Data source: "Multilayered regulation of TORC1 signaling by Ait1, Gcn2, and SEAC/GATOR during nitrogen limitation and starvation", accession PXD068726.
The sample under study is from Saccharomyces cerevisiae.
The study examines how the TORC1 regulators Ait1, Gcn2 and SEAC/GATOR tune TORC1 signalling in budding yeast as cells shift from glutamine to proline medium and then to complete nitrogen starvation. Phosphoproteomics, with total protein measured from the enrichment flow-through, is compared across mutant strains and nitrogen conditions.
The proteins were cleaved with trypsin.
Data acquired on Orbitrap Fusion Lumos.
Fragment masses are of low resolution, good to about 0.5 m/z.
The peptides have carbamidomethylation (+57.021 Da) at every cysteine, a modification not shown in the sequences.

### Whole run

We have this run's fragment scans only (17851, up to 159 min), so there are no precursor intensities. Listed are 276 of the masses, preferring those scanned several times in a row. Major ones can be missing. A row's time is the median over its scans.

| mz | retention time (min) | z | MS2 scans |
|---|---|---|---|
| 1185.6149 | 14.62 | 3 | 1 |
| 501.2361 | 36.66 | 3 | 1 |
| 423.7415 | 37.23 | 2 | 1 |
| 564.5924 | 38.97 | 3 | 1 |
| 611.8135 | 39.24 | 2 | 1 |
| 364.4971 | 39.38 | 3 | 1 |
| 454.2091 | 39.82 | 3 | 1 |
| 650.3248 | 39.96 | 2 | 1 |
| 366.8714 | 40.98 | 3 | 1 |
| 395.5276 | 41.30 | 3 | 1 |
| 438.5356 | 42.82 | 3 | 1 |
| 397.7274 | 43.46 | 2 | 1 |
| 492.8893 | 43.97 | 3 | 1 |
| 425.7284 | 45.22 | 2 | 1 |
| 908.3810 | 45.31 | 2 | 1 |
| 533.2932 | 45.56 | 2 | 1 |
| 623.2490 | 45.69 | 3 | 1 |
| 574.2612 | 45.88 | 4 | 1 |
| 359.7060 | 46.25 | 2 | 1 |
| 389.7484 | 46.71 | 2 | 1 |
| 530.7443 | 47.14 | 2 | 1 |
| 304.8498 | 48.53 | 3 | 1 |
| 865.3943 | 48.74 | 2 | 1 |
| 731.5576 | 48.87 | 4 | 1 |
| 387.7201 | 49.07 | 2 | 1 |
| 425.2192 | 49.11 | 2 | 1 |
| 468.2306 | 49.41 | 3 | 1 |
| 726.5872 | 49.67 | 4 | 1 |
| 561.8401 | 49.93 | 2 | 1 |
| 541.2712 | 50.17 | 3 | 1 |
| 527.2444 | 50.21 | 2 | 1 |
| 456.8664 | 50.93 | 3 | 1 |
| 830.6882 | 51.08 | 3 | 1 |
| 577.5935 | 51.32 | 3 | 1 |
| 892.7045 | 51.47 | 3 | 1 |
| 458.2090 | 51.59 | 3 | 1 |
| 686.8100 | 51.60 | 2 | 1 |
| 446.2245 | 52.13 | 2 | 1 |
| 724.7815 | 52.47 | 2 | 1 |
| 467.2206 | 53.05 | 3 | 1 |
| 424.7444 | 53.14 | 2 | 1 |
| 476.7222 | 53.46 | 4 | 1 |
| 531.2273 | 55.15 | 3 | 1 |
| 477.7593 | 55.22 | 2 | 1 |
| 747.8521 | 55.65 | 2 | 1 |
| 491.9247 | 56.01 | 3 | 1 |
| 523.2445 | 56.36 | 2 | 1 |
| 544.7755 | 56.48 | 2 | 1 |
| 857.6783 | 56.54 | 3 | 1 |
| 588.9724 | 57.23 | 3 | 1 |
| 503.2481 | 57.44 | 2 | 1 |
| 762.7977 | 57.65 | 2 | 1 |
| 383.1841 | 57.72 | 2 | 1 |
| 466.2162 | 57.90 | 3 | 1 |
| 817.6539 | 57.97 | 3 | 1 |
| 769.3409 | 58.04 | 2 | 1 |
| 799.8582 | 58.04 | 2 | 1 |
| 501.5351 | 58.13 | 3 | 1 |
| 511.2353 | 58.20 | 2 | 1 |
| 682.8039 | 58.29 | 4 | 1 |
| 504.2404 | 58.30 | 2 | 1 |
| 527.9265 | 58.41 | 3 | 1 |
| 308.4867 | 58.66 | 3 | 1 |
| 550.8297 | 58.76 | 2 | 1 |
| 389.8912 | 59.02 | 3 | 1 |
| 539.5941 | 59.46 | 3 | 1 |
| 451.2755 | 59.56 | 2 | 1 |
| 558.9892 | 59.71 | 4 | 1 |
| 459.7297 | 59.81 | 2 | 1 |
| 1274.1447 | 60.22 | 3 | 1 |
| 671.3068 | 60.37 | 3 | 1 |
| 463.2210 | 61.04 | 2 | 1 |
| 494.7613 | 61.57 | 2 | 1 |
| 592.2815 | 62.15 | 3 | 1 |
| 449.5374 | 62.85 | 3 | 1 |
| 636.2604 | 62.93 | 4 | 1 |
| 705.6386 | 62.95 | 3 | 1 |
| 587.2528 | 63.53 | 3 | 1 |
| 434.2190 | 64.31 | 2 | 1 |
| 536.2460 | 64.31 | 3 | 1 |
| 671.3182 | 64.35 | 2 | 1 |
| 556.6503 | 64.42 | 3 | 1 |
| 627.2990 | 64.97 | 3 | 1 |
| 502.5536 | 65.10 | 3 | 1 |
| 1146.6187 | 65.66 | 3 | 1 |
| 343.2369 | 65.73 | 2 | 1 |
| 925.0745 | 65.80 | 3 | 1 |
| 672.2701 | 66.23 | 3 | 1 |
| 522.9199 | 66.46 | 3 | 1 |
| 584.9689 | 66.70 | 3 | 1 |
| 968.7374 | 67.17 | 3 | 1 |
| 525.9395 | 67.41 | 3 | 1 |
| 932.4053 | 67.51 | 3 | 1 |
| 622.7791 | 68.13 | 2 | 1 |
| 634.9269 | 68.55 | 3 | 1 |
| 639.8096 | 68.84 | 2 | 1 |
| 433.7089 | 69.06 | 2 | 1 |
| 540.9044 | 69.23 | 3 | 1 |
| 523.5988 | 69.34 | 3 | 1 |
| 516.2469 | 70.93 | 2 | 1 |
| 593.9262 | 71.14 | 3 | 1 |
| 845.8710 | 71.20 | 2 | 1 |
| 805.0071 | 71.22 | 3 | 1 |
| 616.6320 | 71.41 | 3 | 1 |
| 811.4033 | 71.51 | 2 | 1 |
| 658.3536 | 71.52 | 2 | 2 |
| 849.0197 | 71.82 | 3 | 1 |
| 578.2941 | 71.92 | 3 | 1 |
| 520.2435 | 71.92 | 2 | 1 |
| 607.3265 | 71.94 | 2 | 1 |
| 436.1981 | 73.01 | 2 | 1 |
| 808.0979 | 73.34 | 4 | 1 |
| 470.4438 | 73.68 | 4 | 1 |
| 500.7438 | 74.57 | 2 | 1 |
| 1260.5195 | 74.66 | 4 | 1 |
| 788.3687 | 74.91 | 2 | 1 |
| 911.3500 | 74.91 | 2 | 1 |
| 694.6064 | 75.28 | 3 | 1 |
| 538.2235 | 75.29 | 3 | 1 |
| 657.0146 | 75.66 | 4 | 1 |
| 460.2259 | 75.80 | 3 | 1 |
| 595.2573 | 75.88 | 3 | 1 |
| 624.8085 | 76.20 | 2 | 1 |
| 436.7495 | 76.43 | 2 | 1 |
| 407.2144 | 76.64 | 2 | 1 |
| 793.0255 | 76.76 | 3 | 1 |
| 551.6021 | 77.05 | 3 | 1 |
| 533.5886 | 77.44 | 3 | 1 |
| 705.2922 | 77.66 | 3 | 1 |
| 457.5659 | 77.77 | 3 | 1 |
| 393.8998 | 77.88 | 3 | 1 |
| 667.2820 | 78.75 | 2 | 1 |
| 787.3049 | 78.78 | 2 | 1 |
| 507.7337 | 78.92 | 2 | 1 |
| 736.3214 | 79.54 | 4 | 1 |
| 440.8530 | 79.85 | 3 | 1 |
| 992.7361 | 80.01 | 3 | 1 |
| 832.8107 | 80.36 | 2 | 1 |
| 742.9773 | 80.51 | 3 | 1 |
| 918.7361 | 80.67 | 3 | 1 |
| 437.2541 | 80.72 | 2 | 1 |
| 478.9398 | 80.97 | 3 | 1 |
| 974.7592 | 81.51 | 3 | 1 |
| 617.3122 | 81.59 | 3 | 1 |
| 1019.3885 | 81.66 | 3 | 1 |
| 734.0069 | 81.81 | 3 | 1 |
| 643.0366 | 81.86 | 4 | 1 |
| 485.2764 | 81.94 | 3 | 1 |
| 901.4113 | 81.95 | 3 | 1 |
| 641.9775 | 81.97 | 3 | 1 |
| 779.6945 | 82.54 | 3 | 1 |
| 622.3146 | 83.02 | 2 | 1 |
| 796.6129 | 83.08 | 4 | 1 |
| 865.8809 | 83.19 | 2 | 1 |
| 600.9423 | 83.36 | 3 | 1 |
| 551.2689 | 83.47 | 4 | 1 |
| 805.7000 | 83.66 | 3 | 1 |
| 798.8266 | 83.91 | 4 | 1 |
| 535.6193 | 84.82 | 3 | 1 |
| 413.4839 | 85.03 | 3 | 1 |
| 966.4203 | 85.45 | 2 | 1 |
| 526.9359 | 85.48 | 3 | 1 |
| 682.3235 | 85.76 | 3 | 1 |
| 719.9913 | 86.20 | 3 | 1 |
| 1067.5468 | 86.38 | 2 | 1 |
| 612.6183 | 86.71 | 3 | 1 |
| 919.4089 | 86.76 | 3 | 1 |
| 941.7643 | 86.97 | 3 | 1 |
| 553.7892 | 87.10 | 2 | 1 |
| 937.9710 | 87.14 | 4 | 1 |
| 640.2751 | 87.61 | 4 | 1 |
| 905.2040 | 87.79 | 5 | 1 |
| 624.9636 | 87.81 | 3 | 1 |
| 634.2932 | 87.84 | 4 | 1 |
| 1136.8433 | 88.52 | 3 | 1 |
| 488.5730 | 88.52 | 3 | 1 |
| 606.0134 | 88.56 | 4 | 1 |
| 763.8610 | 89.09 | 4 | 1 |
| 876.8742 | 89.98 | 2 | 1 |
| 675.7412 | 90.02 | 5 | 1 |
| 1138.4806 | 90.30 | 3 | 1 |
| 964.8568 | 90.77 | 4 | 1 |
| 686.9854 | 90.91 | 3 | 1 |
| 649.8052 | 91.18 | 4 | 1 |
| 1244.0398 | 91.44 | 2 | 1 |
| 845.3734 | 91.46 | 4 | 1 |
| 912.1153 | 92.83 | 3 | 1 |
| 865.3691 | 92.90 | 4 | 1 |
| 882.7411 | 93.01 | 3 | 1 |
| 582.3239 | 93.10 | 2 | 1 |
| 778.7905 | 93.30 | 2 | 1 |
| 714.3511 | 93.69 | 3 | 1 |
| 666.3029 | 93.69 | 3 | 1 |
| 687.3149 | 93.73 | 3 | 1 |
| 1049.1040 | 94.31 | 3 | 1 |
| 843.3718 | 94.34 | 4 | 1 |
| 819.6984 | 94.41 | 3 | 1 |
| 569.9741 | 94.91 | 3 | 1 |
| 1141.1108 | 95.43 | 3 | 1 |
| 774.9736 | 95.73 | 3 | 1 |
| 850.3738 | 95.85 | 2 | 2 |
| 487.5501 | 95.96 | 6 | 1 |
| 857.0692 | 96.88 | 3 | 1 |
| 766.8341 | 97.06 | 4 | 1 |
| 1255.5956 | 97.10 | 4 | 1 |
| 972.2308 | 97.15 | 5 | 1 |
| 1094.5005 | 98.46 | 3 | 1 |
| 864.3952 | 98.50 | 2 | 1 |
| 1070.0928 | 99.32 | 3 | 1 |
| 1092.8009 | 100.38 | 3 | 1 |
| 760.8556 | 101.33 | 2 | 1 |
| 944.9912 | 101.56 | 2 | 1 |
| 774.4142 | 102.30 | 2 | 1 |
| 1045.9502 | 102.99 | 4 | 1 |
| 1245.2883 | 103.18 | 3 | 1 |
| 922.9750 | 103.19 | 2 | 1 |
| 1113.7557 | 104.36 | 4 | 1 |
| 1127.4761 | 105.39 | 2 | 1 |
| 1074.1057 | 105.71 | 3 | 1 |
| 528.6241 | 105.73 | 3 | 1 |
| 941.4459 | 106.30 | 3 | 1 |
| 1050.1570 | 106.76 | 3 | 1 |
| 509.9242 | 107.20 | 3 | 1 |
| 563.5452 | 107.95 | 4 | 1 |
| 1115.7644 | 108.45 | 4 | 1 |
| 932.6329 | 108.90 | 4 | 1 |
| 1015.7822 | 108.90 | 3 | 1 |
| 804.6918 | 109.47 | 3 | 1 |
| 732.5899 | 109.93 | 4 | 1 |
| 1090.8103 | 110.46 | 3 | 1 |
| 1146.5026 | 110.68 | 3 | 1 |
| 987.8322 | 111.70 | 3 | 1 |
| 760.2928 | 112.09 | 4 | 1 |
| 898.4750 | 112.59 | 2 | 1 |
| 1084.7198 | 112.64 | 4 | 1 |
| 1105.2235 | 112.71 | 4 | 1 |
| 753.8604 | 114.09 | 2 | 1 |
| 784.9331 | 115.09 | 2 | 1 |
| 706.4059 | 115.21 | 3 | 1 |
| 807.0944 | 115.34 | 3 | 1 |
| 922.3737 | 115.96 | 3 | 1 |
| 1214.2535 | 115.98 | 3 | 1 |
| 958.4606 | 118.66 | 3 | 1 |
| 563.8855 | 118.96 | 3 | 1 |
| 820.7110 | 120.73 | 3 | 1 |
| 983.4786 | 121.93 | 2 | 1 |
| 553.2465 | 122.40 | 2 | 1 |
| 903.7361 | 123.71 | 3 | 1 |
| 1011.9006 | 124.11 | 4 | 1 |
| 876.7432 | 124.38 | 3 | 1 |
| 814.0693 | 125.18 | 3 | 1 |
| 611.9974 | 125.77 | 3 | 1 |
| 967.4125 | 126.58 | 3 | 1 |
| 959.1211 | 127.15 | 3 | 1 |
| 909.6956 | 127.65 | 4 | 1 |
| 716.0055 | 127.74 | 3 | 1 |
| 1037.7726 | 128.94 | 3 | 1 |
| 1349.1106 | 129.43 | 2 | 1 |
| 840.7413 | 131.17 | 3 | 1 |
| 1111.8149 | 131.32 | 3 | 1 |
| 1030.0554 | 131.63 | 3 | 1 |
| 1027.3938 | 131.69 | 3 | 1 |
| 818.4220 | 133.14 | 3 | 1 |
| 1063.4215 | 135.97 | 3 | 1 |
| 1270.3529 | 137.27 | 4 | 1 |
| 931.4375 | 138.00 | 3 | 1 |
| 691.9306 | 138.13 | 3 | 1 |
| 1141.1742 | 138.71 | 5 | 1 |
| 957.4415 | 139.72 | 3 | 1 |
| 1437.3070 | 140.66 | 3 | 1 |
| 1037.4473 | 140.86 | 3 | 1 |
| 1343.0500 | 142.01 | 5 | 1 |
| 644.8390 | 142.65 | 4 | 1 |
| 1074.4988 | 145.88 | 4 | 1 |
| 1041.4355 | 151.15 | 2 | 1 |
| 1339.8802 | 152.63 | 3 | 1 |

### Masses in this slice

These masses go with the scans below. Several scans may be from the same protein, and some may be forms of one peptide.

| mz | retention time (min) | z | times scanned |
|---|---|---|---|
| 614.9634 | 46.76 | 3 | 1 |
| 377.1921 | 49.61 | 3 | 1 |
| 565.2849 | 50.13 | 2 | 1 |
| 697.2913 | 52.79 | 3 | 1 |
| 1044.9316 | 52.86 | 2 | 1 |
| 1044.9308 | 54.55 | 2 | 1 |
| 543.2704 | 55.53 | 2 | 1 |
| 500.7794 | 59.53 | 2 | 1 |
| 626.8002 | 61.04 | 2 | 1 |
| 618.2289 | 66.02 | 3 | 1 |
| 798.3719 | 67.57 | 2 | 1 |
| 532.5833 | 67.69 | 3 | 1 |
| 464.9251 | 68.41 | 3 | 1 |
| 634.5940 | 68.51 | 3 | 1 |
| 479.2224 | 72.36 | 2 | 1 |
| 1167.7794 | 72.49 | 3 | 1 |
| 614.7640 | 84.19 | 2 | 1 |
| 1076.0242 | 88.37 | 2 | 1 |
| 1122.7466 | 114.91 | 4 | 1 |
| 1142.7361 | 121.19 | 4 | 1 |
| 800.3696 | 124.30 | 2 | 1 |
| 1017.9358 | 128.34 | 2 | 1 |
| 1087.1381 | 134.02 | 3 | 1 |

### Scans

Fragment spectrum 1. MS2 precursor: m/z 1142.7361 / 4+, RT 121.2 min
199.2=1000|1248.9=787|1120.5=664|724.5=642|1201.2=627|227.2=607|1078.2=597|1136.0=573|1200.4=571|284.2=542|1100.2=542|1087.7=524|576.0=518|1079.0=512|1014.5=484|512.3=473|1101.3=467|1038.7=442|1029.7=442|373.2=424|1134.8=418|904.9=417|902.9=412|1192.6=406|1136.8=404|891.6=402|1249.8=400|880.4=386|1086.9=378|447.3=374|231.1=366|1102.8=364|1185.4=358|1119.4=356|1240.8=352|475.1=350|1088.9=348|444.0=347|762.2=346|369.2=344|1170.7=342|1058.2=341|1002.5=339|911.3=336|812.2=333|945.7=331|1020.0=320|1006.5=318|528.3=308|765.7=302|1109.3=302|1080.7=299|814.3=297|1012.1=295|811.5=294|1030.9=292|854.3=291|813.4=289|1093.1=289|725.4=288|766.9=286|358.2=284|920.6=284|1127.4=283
Rank 1: IIGINNTESIDEDDDDDVLLDDS(ph)DNNT(ph)AKEEVEGEEGSRK, probability 85%
Labelled peaks: a(2) = 199.2, b(2) = 227.2, b(3) = 284.2, y(8) = 891.6, y(4) = 447.3, y(20)++ = 1185.4, y(10) = 1119.4, y(7) = 762.2, b(11) = 1170.7, y(19)++ = 1127.4

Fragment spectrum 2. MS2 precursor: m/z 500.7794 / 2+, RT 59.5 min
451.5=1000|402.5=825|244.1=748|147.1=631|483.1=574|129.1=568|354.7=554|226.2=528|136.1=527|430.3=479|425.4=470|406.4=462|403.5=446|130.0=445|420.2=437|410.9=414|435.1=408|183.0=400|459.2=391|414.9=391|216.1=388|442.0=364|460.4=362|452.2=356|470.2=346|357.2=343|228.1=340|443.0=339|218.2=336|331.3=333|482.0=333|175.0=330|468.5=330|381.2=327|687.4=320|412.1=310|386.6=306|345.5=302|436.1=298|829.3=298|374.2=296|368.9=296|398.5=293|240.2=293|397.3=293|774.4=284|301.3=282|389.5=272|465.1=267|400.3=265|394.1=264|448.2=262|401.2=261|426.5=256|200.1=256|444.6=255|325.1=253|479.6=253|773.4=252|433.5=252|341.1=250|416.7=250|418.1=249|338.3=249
Rank 1: INGGDNVLAK, probability 90%
Labelled peaks: y(1) = 147.1, y(1)-H2O = 129.1, y(4) = 430.3, b(2) = 228.1, y(2) = 218.2, y(3) = 331.3, a(2) or y(2)-H2O = 200.1, b(4)-NH3 = 325.1, y(8) = 773.4

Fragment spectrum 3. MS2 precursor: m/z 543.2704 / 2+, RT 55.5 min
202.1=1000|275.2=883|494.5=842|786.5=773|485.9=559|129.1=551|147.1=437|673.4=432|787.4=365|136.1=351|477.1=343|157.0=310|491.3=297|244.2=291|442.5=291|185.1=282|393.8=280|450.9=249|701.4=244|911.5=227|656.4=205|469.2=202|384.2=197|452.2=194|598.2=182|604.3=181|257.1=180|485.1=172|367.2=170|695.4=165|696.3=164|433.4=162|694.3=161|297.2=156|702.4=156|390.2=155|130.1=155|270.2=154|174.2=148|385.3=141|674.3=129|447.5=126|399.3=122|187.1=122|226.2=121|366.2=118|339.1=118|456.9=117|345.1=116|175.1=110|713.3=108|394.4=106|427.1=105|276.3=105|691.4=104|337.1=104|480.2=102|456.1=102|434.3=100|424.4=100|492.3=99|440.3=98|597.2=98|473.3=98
Rank 1: SNLS(ph)LTDKK, probability 99%
Labelled peaks: b(2) = 202.1, y(2) = 275.2, precursor-H3PO4++ = 494.5, y(7)-H3PO4 = 786.5, y(1)-H2O = 129.1, y(1) = 147.1, y(6)-H3PO4 = 673.4, y(7)-H3PO4 13C = 787.4, y(4) = 491.3, b(2)-NH3 = 185.1, b(4)-H3PO4 = 384.2, b(6)-H3PO4 = 598.2, y(5) = 604.3, y(2)-H2O = 257.1, b(3)-H2O = 297.2, y(3) = 390.2, a(2) = 174.2, y(6)-H3PO4 13C = 674.3, b(7)-H3PO4 = 713.3, y(4) 13C = 492.3, y(4)-H2O = 473.3

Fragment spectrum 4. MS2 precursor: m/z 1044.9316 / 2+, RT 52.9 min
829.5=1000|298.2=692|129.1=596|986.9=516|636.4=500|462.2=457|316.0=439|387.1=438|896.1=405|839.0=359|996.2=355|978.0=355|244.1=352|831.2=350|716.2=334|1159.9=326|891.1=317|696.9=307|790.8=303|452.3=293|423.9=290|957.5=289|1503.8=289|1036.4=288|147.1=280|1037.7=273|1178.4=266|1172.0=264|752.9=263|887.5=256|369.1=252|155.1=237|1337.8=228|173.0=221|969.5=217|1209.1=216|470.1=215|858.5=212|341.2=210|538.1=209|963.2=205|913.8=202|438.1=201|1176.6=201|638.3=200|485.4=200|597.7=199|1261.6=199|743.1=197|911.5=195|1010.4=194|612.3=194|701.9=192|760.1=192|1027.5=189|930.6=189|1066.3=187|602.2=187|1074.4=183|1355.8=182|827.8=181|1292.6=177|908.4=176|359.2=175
Rank 1: EADATPDDDRSSISS(ph)NSNK, probability 45% or EADAT(ph)PDDDRSSISSNSNK, probability 25% or EADATPDDDRS(ph)SISSNSNK, probability 10% or EADATPDDDRSS(ph)ISSNSNK, probability 10%
Labelled peaks (top candidate): y(7) = 829.5, b(3)-H2O = 298.2, y(1)-H2O = 129.1, y(4) = 462.2, b(3) = 316.0, b(4) = 387.1, y(17)-H3PO4++ = 896.1, precursor-H3PO4++ = 996.2, y(2)-NH3 = 244.1, y(6) = 716.2, y(14)-H3PO4 = 1503.8, y(1) = 147.1, y(13)++ = 752.9, y(16)++ = 887.5, b(4)-H2O = 369.1, a(2) = 173.0, b(5)-H2O = 470.1, y(11)-H3PO4 = 1176.6, a(4) = 359.2

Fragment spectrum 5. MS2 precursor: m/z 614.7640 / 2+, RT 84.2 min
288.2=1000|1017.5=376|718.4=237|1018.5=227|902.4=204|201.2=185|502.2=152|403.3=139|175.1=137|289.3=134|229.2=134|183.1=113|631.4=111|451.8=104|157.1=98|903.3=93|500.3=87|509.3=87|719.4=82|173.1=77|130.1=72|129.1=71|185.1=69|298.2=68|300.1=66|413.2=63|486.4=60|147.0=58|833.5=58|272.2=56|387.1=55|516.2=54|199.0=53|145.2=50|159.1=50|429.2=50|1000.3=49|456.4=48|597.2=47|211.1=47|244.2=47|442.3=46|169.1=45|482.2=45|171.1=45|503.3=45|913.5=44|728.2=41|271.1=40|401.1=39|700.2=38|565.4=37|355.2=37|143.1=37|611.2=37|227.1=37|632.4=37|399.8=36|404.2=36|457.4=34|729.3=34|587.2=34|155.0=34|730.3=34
Rank 1: LDS(ph)DSEVDIR, probability 95%
Labelled peaks: y(2) = 288.2, y(9)-H3PO4 = 1017.5, y(6) = 718.4, y(9)-H3PO4 13C = 1018.5, y(8)-H3PO4 = 902.4, a(2) = 201.2, y(4) = 502.2, y(3) = 403.3, y(1) = 175.1, b(2) = 229.2, y(5) = 631.4, y(8)-H3PO4++ = 451.8, y(1)-H2O = 157.1, y(8)-H3PO4 13C = 903.3, b(5)-H3PO4 = 500.3, y(9)-H3PO4++ = 509.3, y(6) 13C = 719.4, b(3)-H3PO4 = 298.2, b(4)-H3PO4 = 413.2, y(7) = 833.5, b(2)-H2O = 211.1, y(4) 13C = 503.3, b(7)-H3PO4 = 728.2, y(2)-NH3 = 271.1, y(5) 13C = 632.4, y(3) 13C = 404.2

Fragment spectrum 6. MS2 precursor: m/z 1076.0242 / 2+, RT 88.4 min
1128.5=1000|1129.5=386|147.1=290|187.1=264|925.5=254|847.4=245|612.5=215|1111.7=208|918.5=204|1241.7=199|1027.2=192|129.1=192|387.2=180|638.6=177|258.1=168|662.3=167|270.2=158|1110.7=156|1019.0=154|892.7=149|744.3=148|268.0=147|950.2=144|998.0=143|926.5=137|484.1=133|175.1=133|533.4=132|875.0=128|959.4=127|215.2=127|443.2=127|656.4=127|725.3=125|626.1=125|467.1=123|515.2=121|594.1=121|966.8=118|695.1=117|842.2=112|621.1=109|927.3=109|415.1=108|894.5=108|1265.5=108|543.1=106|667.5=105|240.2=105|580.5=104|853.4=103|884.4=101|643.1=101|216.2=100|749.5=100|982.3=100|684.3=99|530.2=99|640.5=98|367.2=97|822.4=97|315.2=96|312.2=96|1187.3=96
Rank 1: SLS(ph)PTSEKIPIAGQEQEEK, probability 70% or S(ph)LSPTSEKIPIAGQEQEEK, probability 20% or SLSPTS(ph)EKIPIAGQEQEEK, probability 5%
Labelled peaks (top candidate): y(10) = 1128.5, y(10) 13C = 1129.5, y(1) = 147.1, b(9)-H3PO4 = 925.5, y(7) = 847.4, y(8) = 918.5, y(11) = 1241.7, precursor-H3PO4++ = 1027.2, y(1)-H2O = 129.1, y(3)-H2O = 387.2, y(5) = 662.3, b(3)-H3PO4 = 270.2, y(16)++ = 892.7, b(9)-H3PO4 13C = 926.5, y(4) = 533.4, b(7)-H3PO4 = 684.3, b(4)-H3PO4 = 367.2

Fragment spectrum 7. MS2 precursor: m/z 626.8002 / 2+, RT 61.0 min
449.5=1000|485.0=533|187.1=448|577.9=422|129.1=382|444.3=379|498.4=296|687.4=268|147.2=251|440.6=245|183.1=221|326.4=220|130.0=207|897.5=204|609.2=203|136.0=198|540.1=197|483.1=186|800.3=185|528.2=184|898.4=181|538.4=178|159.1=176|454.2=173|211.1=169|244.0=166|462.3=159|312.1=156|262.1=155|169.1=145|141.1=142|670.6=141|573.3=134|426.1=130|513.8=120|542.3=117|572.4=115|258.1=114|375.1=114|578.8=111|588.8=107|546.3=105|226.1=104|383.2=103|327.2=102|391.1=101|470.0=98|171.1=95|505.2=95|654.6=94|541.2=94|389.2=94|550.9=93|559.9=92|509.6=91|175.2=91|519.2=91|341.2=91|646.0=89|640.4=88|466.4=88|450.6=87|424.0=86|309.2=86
Rank 1: ADAPIDKS(ph)IDK, probability 99%
Labelled peaks: y(8)-H3PO4++ = 449.5, y(9)-H3PO4++ = 485.0, b(2) = 187.1, precursor-H3PO4++ = 577.9, y(1)-H2O = 129.1, y(4)-H3PO4 = 444.3, y(8)++ = 498.4, y(6)-H3PO4 = 687.4, y(1) = 147.2, y(8)-H3PO4 = 897.5, a(2) = 159.1, y(2) = 262.1, b(2)-H2O = 169.1, y(4) = 542.3, y(5)-H3PO4 = 572.4, b(3) = 258.1, y(3) = 375.1

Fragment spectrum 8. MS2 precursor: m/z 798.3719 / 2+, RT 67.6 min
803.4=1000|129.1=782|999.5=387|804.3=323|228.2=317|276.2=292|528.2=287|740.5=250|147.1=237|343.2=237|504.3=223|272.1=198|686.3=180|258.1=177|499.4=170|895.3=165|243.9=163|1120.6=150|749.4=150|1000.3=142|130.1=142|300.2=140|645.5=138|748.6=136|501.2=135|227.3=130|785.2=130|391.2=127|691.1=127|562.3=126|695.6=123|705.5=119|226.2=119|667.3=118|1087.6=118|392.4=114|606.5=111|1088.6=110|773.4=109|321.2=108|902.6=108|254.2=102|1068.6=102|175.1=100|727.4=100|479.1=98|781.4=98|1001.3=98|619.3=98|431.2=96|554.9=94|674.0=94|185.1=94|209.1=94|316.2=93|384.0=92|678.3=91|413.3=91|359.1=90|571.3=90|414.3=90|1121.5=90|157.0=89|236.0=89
Rank 1: VKDSS(ph)PVPSDLDEK, probability 80% or VKDS(ph)SPVPSDLDEK, probability 20%
Labelled peaks (top candidate): y(7) = 803.4, y(1)-H2O = 129.1, y(9) = 999.5, y(7) 13C = 804.3, b(2) = 228.2, y(2) = 276.2, y(1) = 147.1, b(3) = 343.2, y(4) = 504.3, y(2)-H2O = 258.1, y(9) 13C = 1000.3, y(3) = 391.2, y(8) = 902.6, y(10)-H3PO4 = 1068.6, y(5) = 619.3, b(4)-NH3 = 413.3

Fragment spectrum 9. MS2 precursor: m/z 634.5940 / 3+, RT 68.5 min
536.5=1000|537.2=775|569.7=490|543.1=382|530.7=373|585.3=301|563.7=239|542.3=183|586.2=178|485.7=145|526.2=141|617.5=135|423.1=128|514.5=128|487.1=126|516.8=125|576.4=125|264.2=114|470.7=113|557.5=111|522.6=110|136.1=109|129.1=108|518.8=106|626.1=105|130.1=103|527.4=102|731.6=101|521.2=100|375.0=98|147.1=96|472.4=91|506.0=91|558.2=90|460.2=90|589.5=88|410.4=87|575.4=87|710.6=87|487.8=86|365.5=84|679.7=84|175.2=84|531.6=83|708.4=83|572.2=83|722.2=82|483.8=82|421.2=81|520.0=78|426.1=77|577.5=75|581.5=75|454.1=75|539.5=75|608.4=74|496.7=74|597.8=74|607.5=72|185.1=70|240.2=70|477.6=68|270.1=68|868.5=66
Rank 1: none found

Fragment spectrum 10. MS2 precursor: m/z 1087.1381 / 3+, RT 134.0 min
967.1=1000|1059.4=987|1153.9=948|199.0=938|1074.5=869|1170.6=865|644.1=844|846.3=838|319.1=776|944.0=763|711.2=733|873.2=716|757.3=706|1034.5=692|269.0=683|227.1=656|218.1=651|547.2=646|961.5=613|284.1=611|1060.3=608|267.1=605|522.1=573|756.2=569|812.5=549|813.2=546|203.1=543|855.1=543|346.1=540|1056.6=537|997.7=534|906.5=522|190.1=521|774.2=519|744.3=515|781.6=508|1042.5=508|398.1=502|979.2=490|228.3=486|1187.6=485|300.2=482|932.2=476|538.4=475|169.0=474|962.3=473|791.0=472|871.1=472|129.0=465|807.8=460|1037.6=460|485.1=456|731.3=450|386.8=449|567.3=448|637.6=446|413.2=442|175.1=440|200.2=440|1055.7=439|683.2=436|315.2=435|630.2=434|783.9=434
Rank 1: IIGINNTESIDEDDDDDVLLDDS(ph)DNNTAK isolated at M+1, probability 98%
Labelled peaks: y(9) = 1059.4, b(11) = 1170.6, y(8)-H3PO4 = 846.3, y(3) = 319.1, b(2) = 227.1, y(2) = 218.1, y(5) = 547.2, b(3) = 284.1, y(9) 13C = 1060.3, y(1)-H2O = 129.0, y(14)++ = 807.8, y(7)-H3PO4 = 731.3

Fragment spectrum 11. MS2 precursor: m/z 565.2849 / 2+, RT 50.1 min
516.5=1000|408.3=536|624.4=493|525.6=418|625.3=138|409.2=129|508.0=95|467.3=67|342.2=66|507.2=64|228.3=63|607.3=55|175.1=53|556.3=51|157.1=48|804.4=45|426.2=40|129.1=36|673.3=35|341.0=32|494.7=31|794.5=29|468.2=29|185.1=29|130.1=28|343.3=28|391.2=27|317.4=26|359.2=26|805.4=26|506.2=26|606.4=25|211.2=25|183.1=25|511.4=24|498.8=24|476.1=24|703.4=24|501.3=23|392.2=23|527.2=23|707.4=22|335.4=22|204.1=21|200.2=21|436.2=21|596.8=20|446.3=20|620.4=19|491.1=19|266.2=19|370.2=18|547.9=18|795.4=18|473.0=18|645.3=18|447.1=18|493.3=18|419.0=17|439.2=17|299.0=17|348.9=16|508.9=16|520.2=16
Rank 1: RAPT(ph)PPAPSR, probability 98%
Labelled peaks: precursor-H3PO4++ = 516.5, b(4)-H3PO4 = 408.3, y(6) = 624.4, y(6) 13C = 625.3, b(4)-H3PO4 13C = 409.2, b(2) = 228.3, y(6)-NH3 = 607.3, y(1) = 175.1, y(1)-H2O = 157.1, y(8)-H3PO4 = 804.4, a(1) = 129.1, b(7)-H3PO4 = 673.3, y(3) = 359.2, b(4) = 506.2, y(6)-H2O = 606.4, b(2)-NH3 = 211.2, y(5) = 527.2, y(7)-H3PO4 = 707.4, a(2) = 200.2

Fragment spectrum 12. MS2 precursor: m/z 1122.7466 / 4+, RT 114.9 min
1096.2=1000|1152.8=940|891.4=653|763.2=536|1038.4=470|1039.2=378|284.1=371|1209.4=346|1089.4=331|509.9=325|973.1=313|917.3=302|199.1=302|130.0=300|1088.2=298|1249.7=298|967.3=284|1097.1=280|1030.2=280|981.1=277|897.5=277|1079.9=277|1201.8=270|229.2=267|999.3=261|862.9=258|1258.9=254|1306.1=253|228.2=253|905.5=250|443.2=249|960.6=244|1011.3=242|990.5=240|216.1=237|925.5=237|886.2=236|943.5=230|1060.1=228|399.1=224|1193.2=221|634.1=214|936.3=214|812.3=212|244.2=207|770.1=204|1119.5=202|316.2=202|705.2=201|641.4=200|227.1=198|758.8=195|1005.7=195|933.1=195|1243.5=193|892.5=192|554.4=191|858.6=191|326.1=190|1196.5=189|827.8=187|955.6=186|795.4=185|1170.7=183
Against scan 1, this peptide measures about 79.96 Da lighter. The peaks in common include scan 1's b(2), b(3), b(11), y(8) and y(10).
Rank 1: IIGINNTESIDEDDDDDVLLDDS(ph)DNNTAKEEVEGEEGSRK, probability 55% or IIGINNTESIDEDDDDDVLLDDSDNNT(ph)AKEEVEGEEGSRK, probability 35%
Labelled peaks (top candidate): y(20)-H3PO4++ = 1096.2, y(21)-H3PO4++ = 1152.8, y(8) = 891.4, b(3) = 284.1, y(22)-H3PO4++ = 1209.4, a(2) = 199.1, y(1)-NH3 = 130.0, y(18)++ = 1030.2, y(21)++ = 1201.8, y(9) = 990.5, b(9)-NH3 = 925.5, y(10) = 1119.5, y(6) = 705.2, b(2) = 227.1, y(8) 13C = 892.5, b(11) = 1170.7

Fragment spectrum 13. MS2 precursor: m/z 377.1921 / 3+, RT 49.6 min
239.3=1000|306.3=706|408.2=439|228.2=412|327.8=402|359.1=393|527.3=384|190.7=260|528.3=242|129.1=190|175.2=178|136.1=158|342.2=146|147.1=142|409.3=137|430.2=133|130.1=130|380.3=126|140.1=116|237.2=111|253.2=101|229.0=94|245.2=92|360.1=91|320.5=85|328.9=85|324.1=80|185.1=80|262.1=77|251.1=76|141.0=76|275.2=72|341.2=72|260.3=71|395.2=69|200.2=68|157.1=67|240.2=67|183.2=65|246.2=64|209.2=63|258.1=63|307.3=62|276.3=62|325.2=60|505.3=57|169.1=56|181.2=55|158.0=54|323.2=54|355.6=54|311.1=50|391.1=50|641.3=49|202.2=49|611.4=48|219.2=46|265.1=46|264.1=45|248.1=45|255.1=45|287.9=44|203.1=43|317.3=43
The same neutral mass as scan 11, at another charge. Recurring here: that scan's b(2), y(1), y(3) and y(5).
Rank 1: RAPT(ph)PPAPSR, probability 99%
Labelled peaks: b(4)-H3PO4 = 408.2, b(2) = 228.2, y(3) = 359.1, y(5) = 527.3, a(1) = 129.1, y(1) = 175.2, b(4)-H3PO4 13C = 409.3, y(4) = 430.2, b(5)-H3PO4++ = 253.2, y(2)-NH3 = 245.2, y(3) 13C = 360.1, y(2) = 262.1, y(3)-H2O = 341.2, a(2) = 200.2, y(1)-H2O = 157.1, b(5)-H3PO4 = 505.3

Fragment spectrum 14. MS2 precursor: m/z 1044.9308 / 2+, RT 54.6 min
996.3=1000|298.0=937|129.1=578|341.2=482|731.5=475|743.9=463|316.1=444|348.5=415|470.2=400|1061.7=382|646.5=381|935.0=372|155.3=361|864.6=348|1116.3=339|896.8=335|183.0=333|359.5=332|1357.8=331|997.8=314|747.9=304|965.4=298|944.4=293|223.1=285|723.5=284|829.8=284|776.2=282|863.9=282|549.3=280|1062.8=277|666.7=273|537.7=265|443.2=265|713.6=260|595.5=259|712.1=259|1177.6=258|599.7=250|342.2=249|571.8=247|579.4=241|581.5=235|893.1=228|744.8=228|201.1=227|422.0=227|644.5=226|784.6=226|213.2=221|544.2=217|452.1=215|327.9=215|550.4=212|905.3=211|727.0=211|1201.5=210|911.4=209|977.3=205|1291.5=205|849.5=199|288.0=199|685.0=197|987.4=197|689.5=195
Rank 1: EADATPDDDRSSIS(ph)SNSNK, probability 50% or EADATPDDDRS(ph)SISSNSNK, probability 20% or EADATPDDDRSS(ph)ISSNSNK, probability 15% or EADATPDDDRSSISS(ph)NSNK, probability 5%
Labelled peaks (top candidate): precursor-H3PO4++ = 996.3, b(3)-H2O = 298.0, y(1)-H2O = 129.1, y(7)-H3PO4 = 731.5, b(3) = 316.1, b(5)-H2O = 470.2, y(10)-H3PO4 = 1061.7, y(12)-H3PO4++ = 646.5, b(2)-H2O = 183.0, y(5) = 549.3, y(10)-H3PO4 13C = 1062.8, b(2) = 201.1, y(9)-H3PO4 = 905.3, y(12)-H3PO4 = 1291.5, a(3) = 288.0

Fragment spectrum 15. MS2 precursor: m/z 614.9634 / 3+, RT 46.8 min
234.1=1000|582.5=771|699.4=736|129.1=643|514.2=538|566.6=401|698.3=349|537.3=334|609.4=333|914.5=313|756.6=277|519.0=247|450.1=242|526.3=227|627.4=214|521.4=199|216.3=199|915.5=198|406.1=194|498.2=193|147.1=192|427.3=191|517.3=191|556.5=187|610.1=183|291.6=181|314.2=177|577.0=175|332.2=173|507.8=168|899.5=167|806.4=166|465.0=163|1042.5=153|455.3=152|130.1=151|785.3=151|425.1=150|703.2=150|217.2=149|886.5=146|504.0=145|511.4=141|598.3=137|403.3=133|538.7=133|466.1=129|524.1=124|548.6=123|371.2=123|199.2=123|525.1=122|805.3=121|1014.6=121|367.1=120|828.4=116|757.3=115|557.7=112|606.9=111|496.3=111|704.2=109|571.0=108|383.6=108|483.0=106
Rank 1: RQVAATASEKS(ph)DIGDSK, probability 98%
Labelled peaks: y(2) = 234.1, precursor-H3PO4+++ = 582.5, a(1) or y(1)-H2O = 129.1, b(16)+++ = 566.6, b(7) = 698.3, b(15)+++ = 537.3, b(9) = 914.5, b(15)-H3PO4++ = 756.6, b(5) = 526.3, b(6) = 627.4, b(9) 13C = 915.5, y(1) = 147.1, b(11)-H3PO4++ = 556.5, b(6)++ = 314.2, b(10) = 1042.5, b(4) = 455.3, b(15)++ = 805.3

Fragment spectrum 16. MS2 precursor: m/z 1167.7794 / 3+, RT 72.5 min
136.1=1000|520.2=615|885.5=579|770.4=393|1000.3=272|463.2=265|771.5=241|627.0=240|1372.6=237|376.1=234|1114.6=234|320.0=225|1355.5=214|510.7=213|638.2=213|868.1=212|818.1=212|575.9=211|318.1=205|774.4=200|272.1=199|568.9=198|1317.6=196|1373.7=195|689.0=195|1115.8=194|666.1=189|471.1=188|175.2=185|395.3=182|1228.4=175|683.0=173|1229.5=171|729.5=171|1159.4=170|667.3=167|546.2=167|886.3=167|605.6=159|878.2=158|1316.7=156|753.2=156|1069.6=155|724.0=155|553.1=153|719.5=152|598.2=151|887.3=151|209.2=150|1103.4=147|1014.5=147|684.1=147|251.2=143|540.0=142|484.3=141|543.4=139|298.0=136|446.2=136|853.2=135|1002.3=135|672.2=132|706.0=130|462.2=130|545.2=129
Rank 1: no confident match

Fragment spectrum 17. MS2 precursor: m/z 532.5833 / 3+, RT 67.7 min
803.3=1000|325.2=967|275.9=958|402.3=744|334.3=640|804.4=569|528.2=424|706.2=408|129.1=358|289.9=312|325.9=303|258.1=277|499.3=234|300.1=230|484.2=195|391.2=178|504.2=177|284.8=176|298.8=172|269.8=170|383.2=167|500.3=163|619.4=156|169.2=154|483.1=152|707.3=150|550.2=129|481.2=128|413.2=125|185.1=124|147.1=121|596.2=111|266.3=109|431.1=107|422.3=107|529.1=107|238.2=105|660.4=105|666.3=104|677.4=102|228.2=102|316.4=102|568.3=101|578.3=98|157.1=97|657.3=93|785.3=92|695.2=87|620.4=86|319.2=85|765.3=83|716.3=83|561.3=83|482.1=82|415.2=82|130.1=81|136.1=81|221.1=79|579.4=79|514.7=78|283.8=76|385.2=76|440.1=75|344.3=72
Rank 1: VKDSS(ph)PVPSDLDEK, probability 85% or VKDS(ph)SPVPSDLDEK, probability 15%
Labelled peaks (top candidate): y(7) = 803.3, b(3)-H2O = 325.2, y(2) = 275.9, y(7)++ = 402.3, y(7) 13C = 804.4, y(6) = 706.2, y(1)-H2O = 129.1, y(2)-H2O = 258.1, b(5)-H3PO4 = 499.3, y(3) = 391.2, y(4) = 504.2, y(5) = 619.4, y(6) 13C = 707.3, y(1) = 147.1, b(6)-H3PO4 = 596.2, b(2) = 228.2, b(9)-H3PO4++ = 440.1

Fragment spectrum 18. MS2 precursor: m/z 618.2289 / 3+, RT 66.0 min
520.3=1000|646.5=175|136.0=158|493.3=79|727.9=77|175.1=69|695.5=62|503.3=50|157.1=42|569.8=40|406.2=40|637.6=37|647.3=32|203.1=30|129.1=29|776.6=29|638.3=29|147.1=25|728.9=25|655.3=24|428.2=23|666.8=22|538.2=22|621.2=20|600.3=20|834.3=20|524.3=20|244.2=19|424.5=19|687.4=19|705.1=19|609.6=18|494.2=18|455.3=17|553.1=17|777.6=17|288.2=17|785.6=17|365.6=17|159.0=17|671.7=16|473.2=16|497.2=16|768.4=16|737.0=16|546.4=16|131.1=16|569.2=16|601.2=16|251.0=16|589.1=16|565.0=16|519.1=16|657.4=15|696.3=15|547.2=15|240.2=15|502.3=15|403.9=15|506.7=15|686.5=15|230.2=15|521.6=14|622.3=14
Rank 1: SDYGGS(ph)RDS(ph)FQSSGSR, probability 75% or SDY(ph)GGS(ph)RDSFQSSGSR, probability 10% or SDY(ph)GGSRDS(ph)FQSSGSR, probability 5%
Labelled peaks (top candidate): imm(Y) = 136.0, y(5) = 493.3, y(13)-H3PO4++ = 695.5, y(1)-H2O = 157.1, y(4) = 406.2, b(2) = 203.1, y(11)-H3PO4++ = 638.3, y(12)-H3PO4++ = 666.8

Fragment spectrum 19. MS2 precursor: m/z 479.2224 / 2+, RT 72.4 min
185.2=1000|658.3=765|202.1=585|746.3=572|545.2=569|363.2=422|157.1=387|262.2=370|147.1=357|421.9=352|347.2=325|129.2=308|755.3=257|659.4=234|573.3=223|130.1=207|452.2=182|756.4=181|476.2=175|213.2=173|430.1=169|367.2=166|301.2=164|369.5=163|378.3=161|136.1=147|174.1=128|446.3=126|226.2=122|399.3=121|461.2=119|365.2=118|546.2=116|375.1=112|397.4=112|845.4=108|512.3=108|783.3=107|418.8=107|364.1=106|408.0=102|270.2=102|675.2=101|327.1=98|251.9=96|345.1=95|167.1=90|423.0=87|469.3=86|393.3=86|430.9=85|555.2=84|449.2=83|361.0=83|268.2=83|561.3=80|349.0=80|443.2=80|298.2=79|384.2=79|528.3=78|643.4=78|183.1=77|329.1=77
Relative to scan 3, this peptide measures about 128.10 Da lighter. Shared peaks include that scan's b(2) and y(1). Moved by the same mass: that scan's y(3) to 262.2 (y(2) here), y(4) to 363.2 (y(3) here), y(5) to 476.2 (y(4) here).
Rank 1: SNLS(ph)LTDK, probability 98%
Labelled peaks: b(2)-NH3 = 185.2, y(6)-H3PO4 = 658.3, b(2) = 202.1, y(5)-H3PO4 = 545.2, y(3) = 363.2, y(2) = 262.2, y(1) = 147.1, y(1)-H2O = 129.2, y(6)-H3PO4 13C = 659.4, y(6) = 756.4, y(4) = 476.2, a(2) = 174.1, y(5)-H3PO4 13C = 546.2, y(3) 13C = 364.1, b(3)-NH3 = 298.2, b(4)-H3PO4 = 384.2, y(5) = 643.4

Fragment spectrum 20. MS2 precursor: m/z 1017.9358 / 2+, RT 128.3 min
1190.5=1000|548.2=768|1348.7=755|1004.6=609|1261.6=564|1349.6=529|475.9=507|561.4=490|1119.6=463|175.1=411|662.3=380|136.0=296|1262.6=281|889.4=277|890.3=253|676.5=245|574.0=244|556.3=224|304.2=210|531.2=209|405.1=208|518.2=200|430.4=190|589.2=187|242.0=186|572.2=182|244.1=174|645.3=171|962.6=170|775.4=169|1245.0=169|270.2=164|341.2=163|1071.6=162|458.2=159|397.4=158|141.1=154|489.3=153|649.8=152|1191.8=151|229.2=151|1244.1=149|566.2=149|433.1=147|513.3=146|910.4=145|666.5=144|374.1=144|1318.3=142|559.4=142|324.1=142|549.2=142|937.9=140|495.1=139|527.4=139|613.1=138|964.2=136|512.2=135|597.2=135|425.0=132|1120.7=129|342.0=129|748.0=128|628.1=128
Rank 1: AYS(ph)GDISAADDNLNPFER, probability 99%
Labelled peaks: y(10) = 1190.5, y(4) = 548.2, y(12) = 1348.7, y(8) = 1004.6, y(11) = 1261.6, y(12) 13C = 1349.6, y(9) = 1119.6, y(1) = 175.1, y(5) = 662.3, imm(Y) = 136.0, y(11) 13C = 1262.6, y(7) = 889.4, b(5) = 574.0, y(2) = 304.2, y(4)-NH3 = 531.2, b(6)-H3PO4 = 589.2, y(5)-NH3 = 645.3, y(6) = 775.4, y(3)-H2O = 433.1, a(3) = 374.1, y(4) 13C = 549.2, y(9) 13C = 1120.7

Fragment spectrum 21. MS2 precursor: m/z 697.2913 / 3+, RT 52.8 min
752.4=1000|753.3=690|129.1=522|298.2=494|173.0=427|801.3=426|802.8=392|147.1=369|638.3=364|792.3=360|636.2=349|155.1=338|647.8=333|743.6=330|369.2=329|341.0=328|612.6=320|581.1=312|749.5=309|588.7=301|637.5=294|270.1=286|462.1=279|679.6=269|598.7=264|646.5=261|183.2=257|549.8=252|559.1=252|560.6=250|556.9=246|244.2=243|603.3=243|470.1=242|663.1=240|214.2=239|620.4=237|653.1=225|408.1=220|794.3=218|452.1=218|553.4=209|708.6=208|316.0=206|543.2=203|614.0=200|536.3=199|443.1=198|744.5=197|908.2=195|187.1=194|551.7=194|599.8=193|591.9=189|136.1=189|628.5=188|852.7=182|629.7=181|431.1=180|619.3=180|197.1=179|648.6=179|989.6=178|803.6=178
Rank 1: EADATPDDDRS(ph)SISSNSNK isolated at M+1, probability 50% or EADATPDDDRSS(ph)ISSNSNK isolated at M+1, probability 40%
Labelled peaks (top candidate): y(14)-H3PO4++ or y(13)++ = 752.4, y(1)-H2O = 129.1, a(2) = 173.0, y(14)++ = 801.3, y(15)-H3PO4++ = 802.8, y(1) = 147.1, y(6) = 636.2, y(7) = 749.5, y(11)-H3PO4++ = 588.7, y(4) = 462.1, y(12)-H3PO4++ = 646.5, y(2)-NH3 = 244.2, b(5)-H2O = 470.1, b(3) = 316.0, y(6)-NH3 = 619.3

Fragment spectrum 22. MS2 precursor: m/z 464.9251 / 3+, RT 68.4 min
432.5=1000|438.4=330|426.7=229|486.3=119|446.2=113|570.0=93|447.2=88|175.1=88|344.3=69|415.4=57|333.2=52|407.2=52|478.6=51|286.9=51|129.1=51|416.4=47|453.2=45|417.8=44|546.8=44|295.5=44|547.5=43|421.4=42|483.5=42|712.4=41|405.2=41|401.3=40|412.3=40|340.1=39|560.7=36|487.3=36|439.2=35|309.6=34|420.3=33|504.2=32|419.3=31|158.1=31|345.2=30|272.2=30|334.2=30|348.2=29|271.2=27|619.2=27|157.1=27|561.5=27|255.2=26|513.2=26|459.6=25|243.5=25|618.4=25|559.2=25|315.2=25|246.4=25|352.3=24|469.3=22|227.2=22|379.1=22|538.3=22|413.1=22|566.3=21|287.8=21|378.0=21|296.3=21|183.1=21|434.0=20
Rank 1: STENEGFKLVIR, probability 55%
Labelled peaks: b(4) = 432.5, b(8)-H2O++ = 438.4, y(1) = 175.1

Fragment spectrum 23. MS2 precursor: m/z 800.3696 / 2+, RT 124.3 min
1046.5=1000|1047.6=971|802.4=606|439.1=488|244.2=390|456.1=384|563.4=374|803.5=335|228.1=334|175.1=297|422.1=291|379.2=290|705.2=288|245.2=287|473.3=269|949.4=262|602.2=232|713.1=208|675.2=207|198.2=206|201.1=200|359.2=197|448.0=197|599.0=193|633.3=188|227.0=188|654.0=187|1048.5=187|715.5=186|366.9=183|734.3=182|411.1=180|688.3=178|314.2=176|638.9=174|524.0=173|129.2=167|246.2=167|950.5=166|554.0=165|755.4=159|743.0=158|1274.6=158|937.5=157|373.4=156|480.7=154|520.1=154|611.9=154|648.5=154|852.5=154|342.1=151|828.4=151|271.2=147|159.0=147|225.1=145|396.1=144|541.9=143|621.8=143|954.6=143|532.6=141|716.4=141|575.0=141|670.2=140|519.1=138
Rank 1: TGS(ph)NNPFSLENIAR, probability 90% or T(ph)GSNNPFSLENIAR, probability 10%
Labelled peaks (top candidate): y(9) = 1046.5, y(7) = 802.4, b(5)-H3PO4 = 456.1, y(7) 13C = 803.5, b(3)-H3PO4 = 228.1, y(1) = 175.1, b(4)-H2O = 422.1, y(4) = 473.3, y(8) = 949.4, y(5) = 602.2, y(3) = 359.2, b(6)-H2O = 633.3, y(6) = 715.5, y(9)++ = 524.0, y(2) = 246.2, y(8) 13C = 950.5, b(5) = 554.0, y(11) = 1274.6, b(4)-H3PO4 = 342.1, b(2) = 159.0

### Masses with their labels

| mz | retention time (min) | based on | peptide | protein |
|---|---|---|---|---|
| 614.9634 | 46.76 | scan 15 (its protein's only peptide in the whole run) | RQVAATASEKS(ph)DIGDSK | IES2 (rests on one peptide) |
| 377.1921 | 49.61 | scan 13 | RAPT(ph)PPAPSR | AIM3 |
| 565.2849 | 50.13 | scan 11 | RAPT(ph)PPAPSR | AIM3 |
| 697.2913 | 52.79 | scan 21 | EADATPDDDRS(ph)SISSNSNK isolated at M+1 (site uncertain) | MTC1 |
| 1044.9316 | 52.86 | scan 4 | EADATPDDDRSSISS(ph)NSNK (site uncertain) | MTC1 |
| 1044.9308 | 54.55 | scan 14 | EADATPDDDRSSIS(ph)SNSNK (site uncertain) | MTC1 |
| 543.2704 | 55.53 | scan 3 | SNLS(ph)LTDKK | MTC1 |
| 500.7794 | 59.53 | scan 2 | INGGDNVLAK | HIS5 |
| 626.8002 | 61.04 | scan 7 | ADAPIDKS(ph)IDK | IPP1 |
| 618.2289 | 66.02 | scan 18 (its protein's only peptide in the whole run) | SDYGGS(ph)RDS(ph)FQSSGSR (site uncertain) | GTS1 (rests on one peptide) |
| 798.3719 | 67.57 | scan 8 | VKDSS(ph)PVPSDLDEK (site uncertain) | AIM3 |
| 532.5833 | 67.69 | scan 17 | VKDSS(ph)PVPSDLDEK (site uncertain) | AIM3 |
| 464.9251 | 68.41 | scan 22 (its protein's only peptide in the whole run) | STENEGFKLVIR (uncertain) | UPF3, if the peptide is right (rests on one peptide) |
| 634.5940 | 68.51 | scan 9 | unknown | - |
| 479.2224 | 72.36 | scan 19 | SNLS(ph)LTDK | MTC1 |
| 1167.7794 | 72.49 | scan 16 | unknown | - |
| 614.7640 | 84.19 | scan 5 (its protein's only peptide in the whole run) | LDS(ph)DSEVDIR | YJR056C (rests on one peptide) |
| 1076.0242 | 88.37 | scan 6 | SLS(ph)PTSEKIPIAGQEQEEK (site uncertain) | NUP159 |
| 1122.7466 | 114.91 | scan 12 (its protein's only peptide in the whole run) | IIGINNTESIDEDDDDDVLLDDS(ph)DNNTAKEEVEGEEGSRK (site uncertain) | PNO1 (rests on one peptide) |
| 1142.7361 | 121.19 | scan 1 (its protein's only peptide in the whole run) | IIGINNTESIDEDDDDDVLLDDS(ph)DNNT(ph)AKEEVEGEEGSRK | PNO1 (rests on one peptide) |
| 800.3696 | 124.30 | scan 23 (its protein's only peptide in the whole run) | TGS(ph)NNPFSLENIAR (site uncertain) | YAP1802 (rests on one peptide) |
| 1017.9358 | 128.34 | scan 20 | AYS(ph)GDISAADDNLNPFER | AIM3 |
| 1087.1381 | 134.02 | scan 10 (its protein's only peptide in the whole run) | IIGINNTESIDEDDDDDVLLDDS(ph)DNNTAK isolated at M+1 | PNO1 (rests on one peptide) |

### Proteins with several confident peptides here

- Scans 1, 10 and 12: 2 peptides of Pre-rRNA-processing protein PNO1 (PNO1, Q99216). These scans cover residues 25-64 of its 274 residues.
- Scans 3, 4, 14, 19 and 21: 3 peptides of Maintenance of telomere capping protein 1 (MTC1, P47018). These scans cover residues 72-80 and 326-344 of its 478 residues.
- Scans 8, 11, 13, 17 and 20: 3 peptides of Altered inheritance of mitochondria protein 3 (AIM3, P38266). These scans cover residues 726-735, 839-852 and 913-930 of its 947 residues.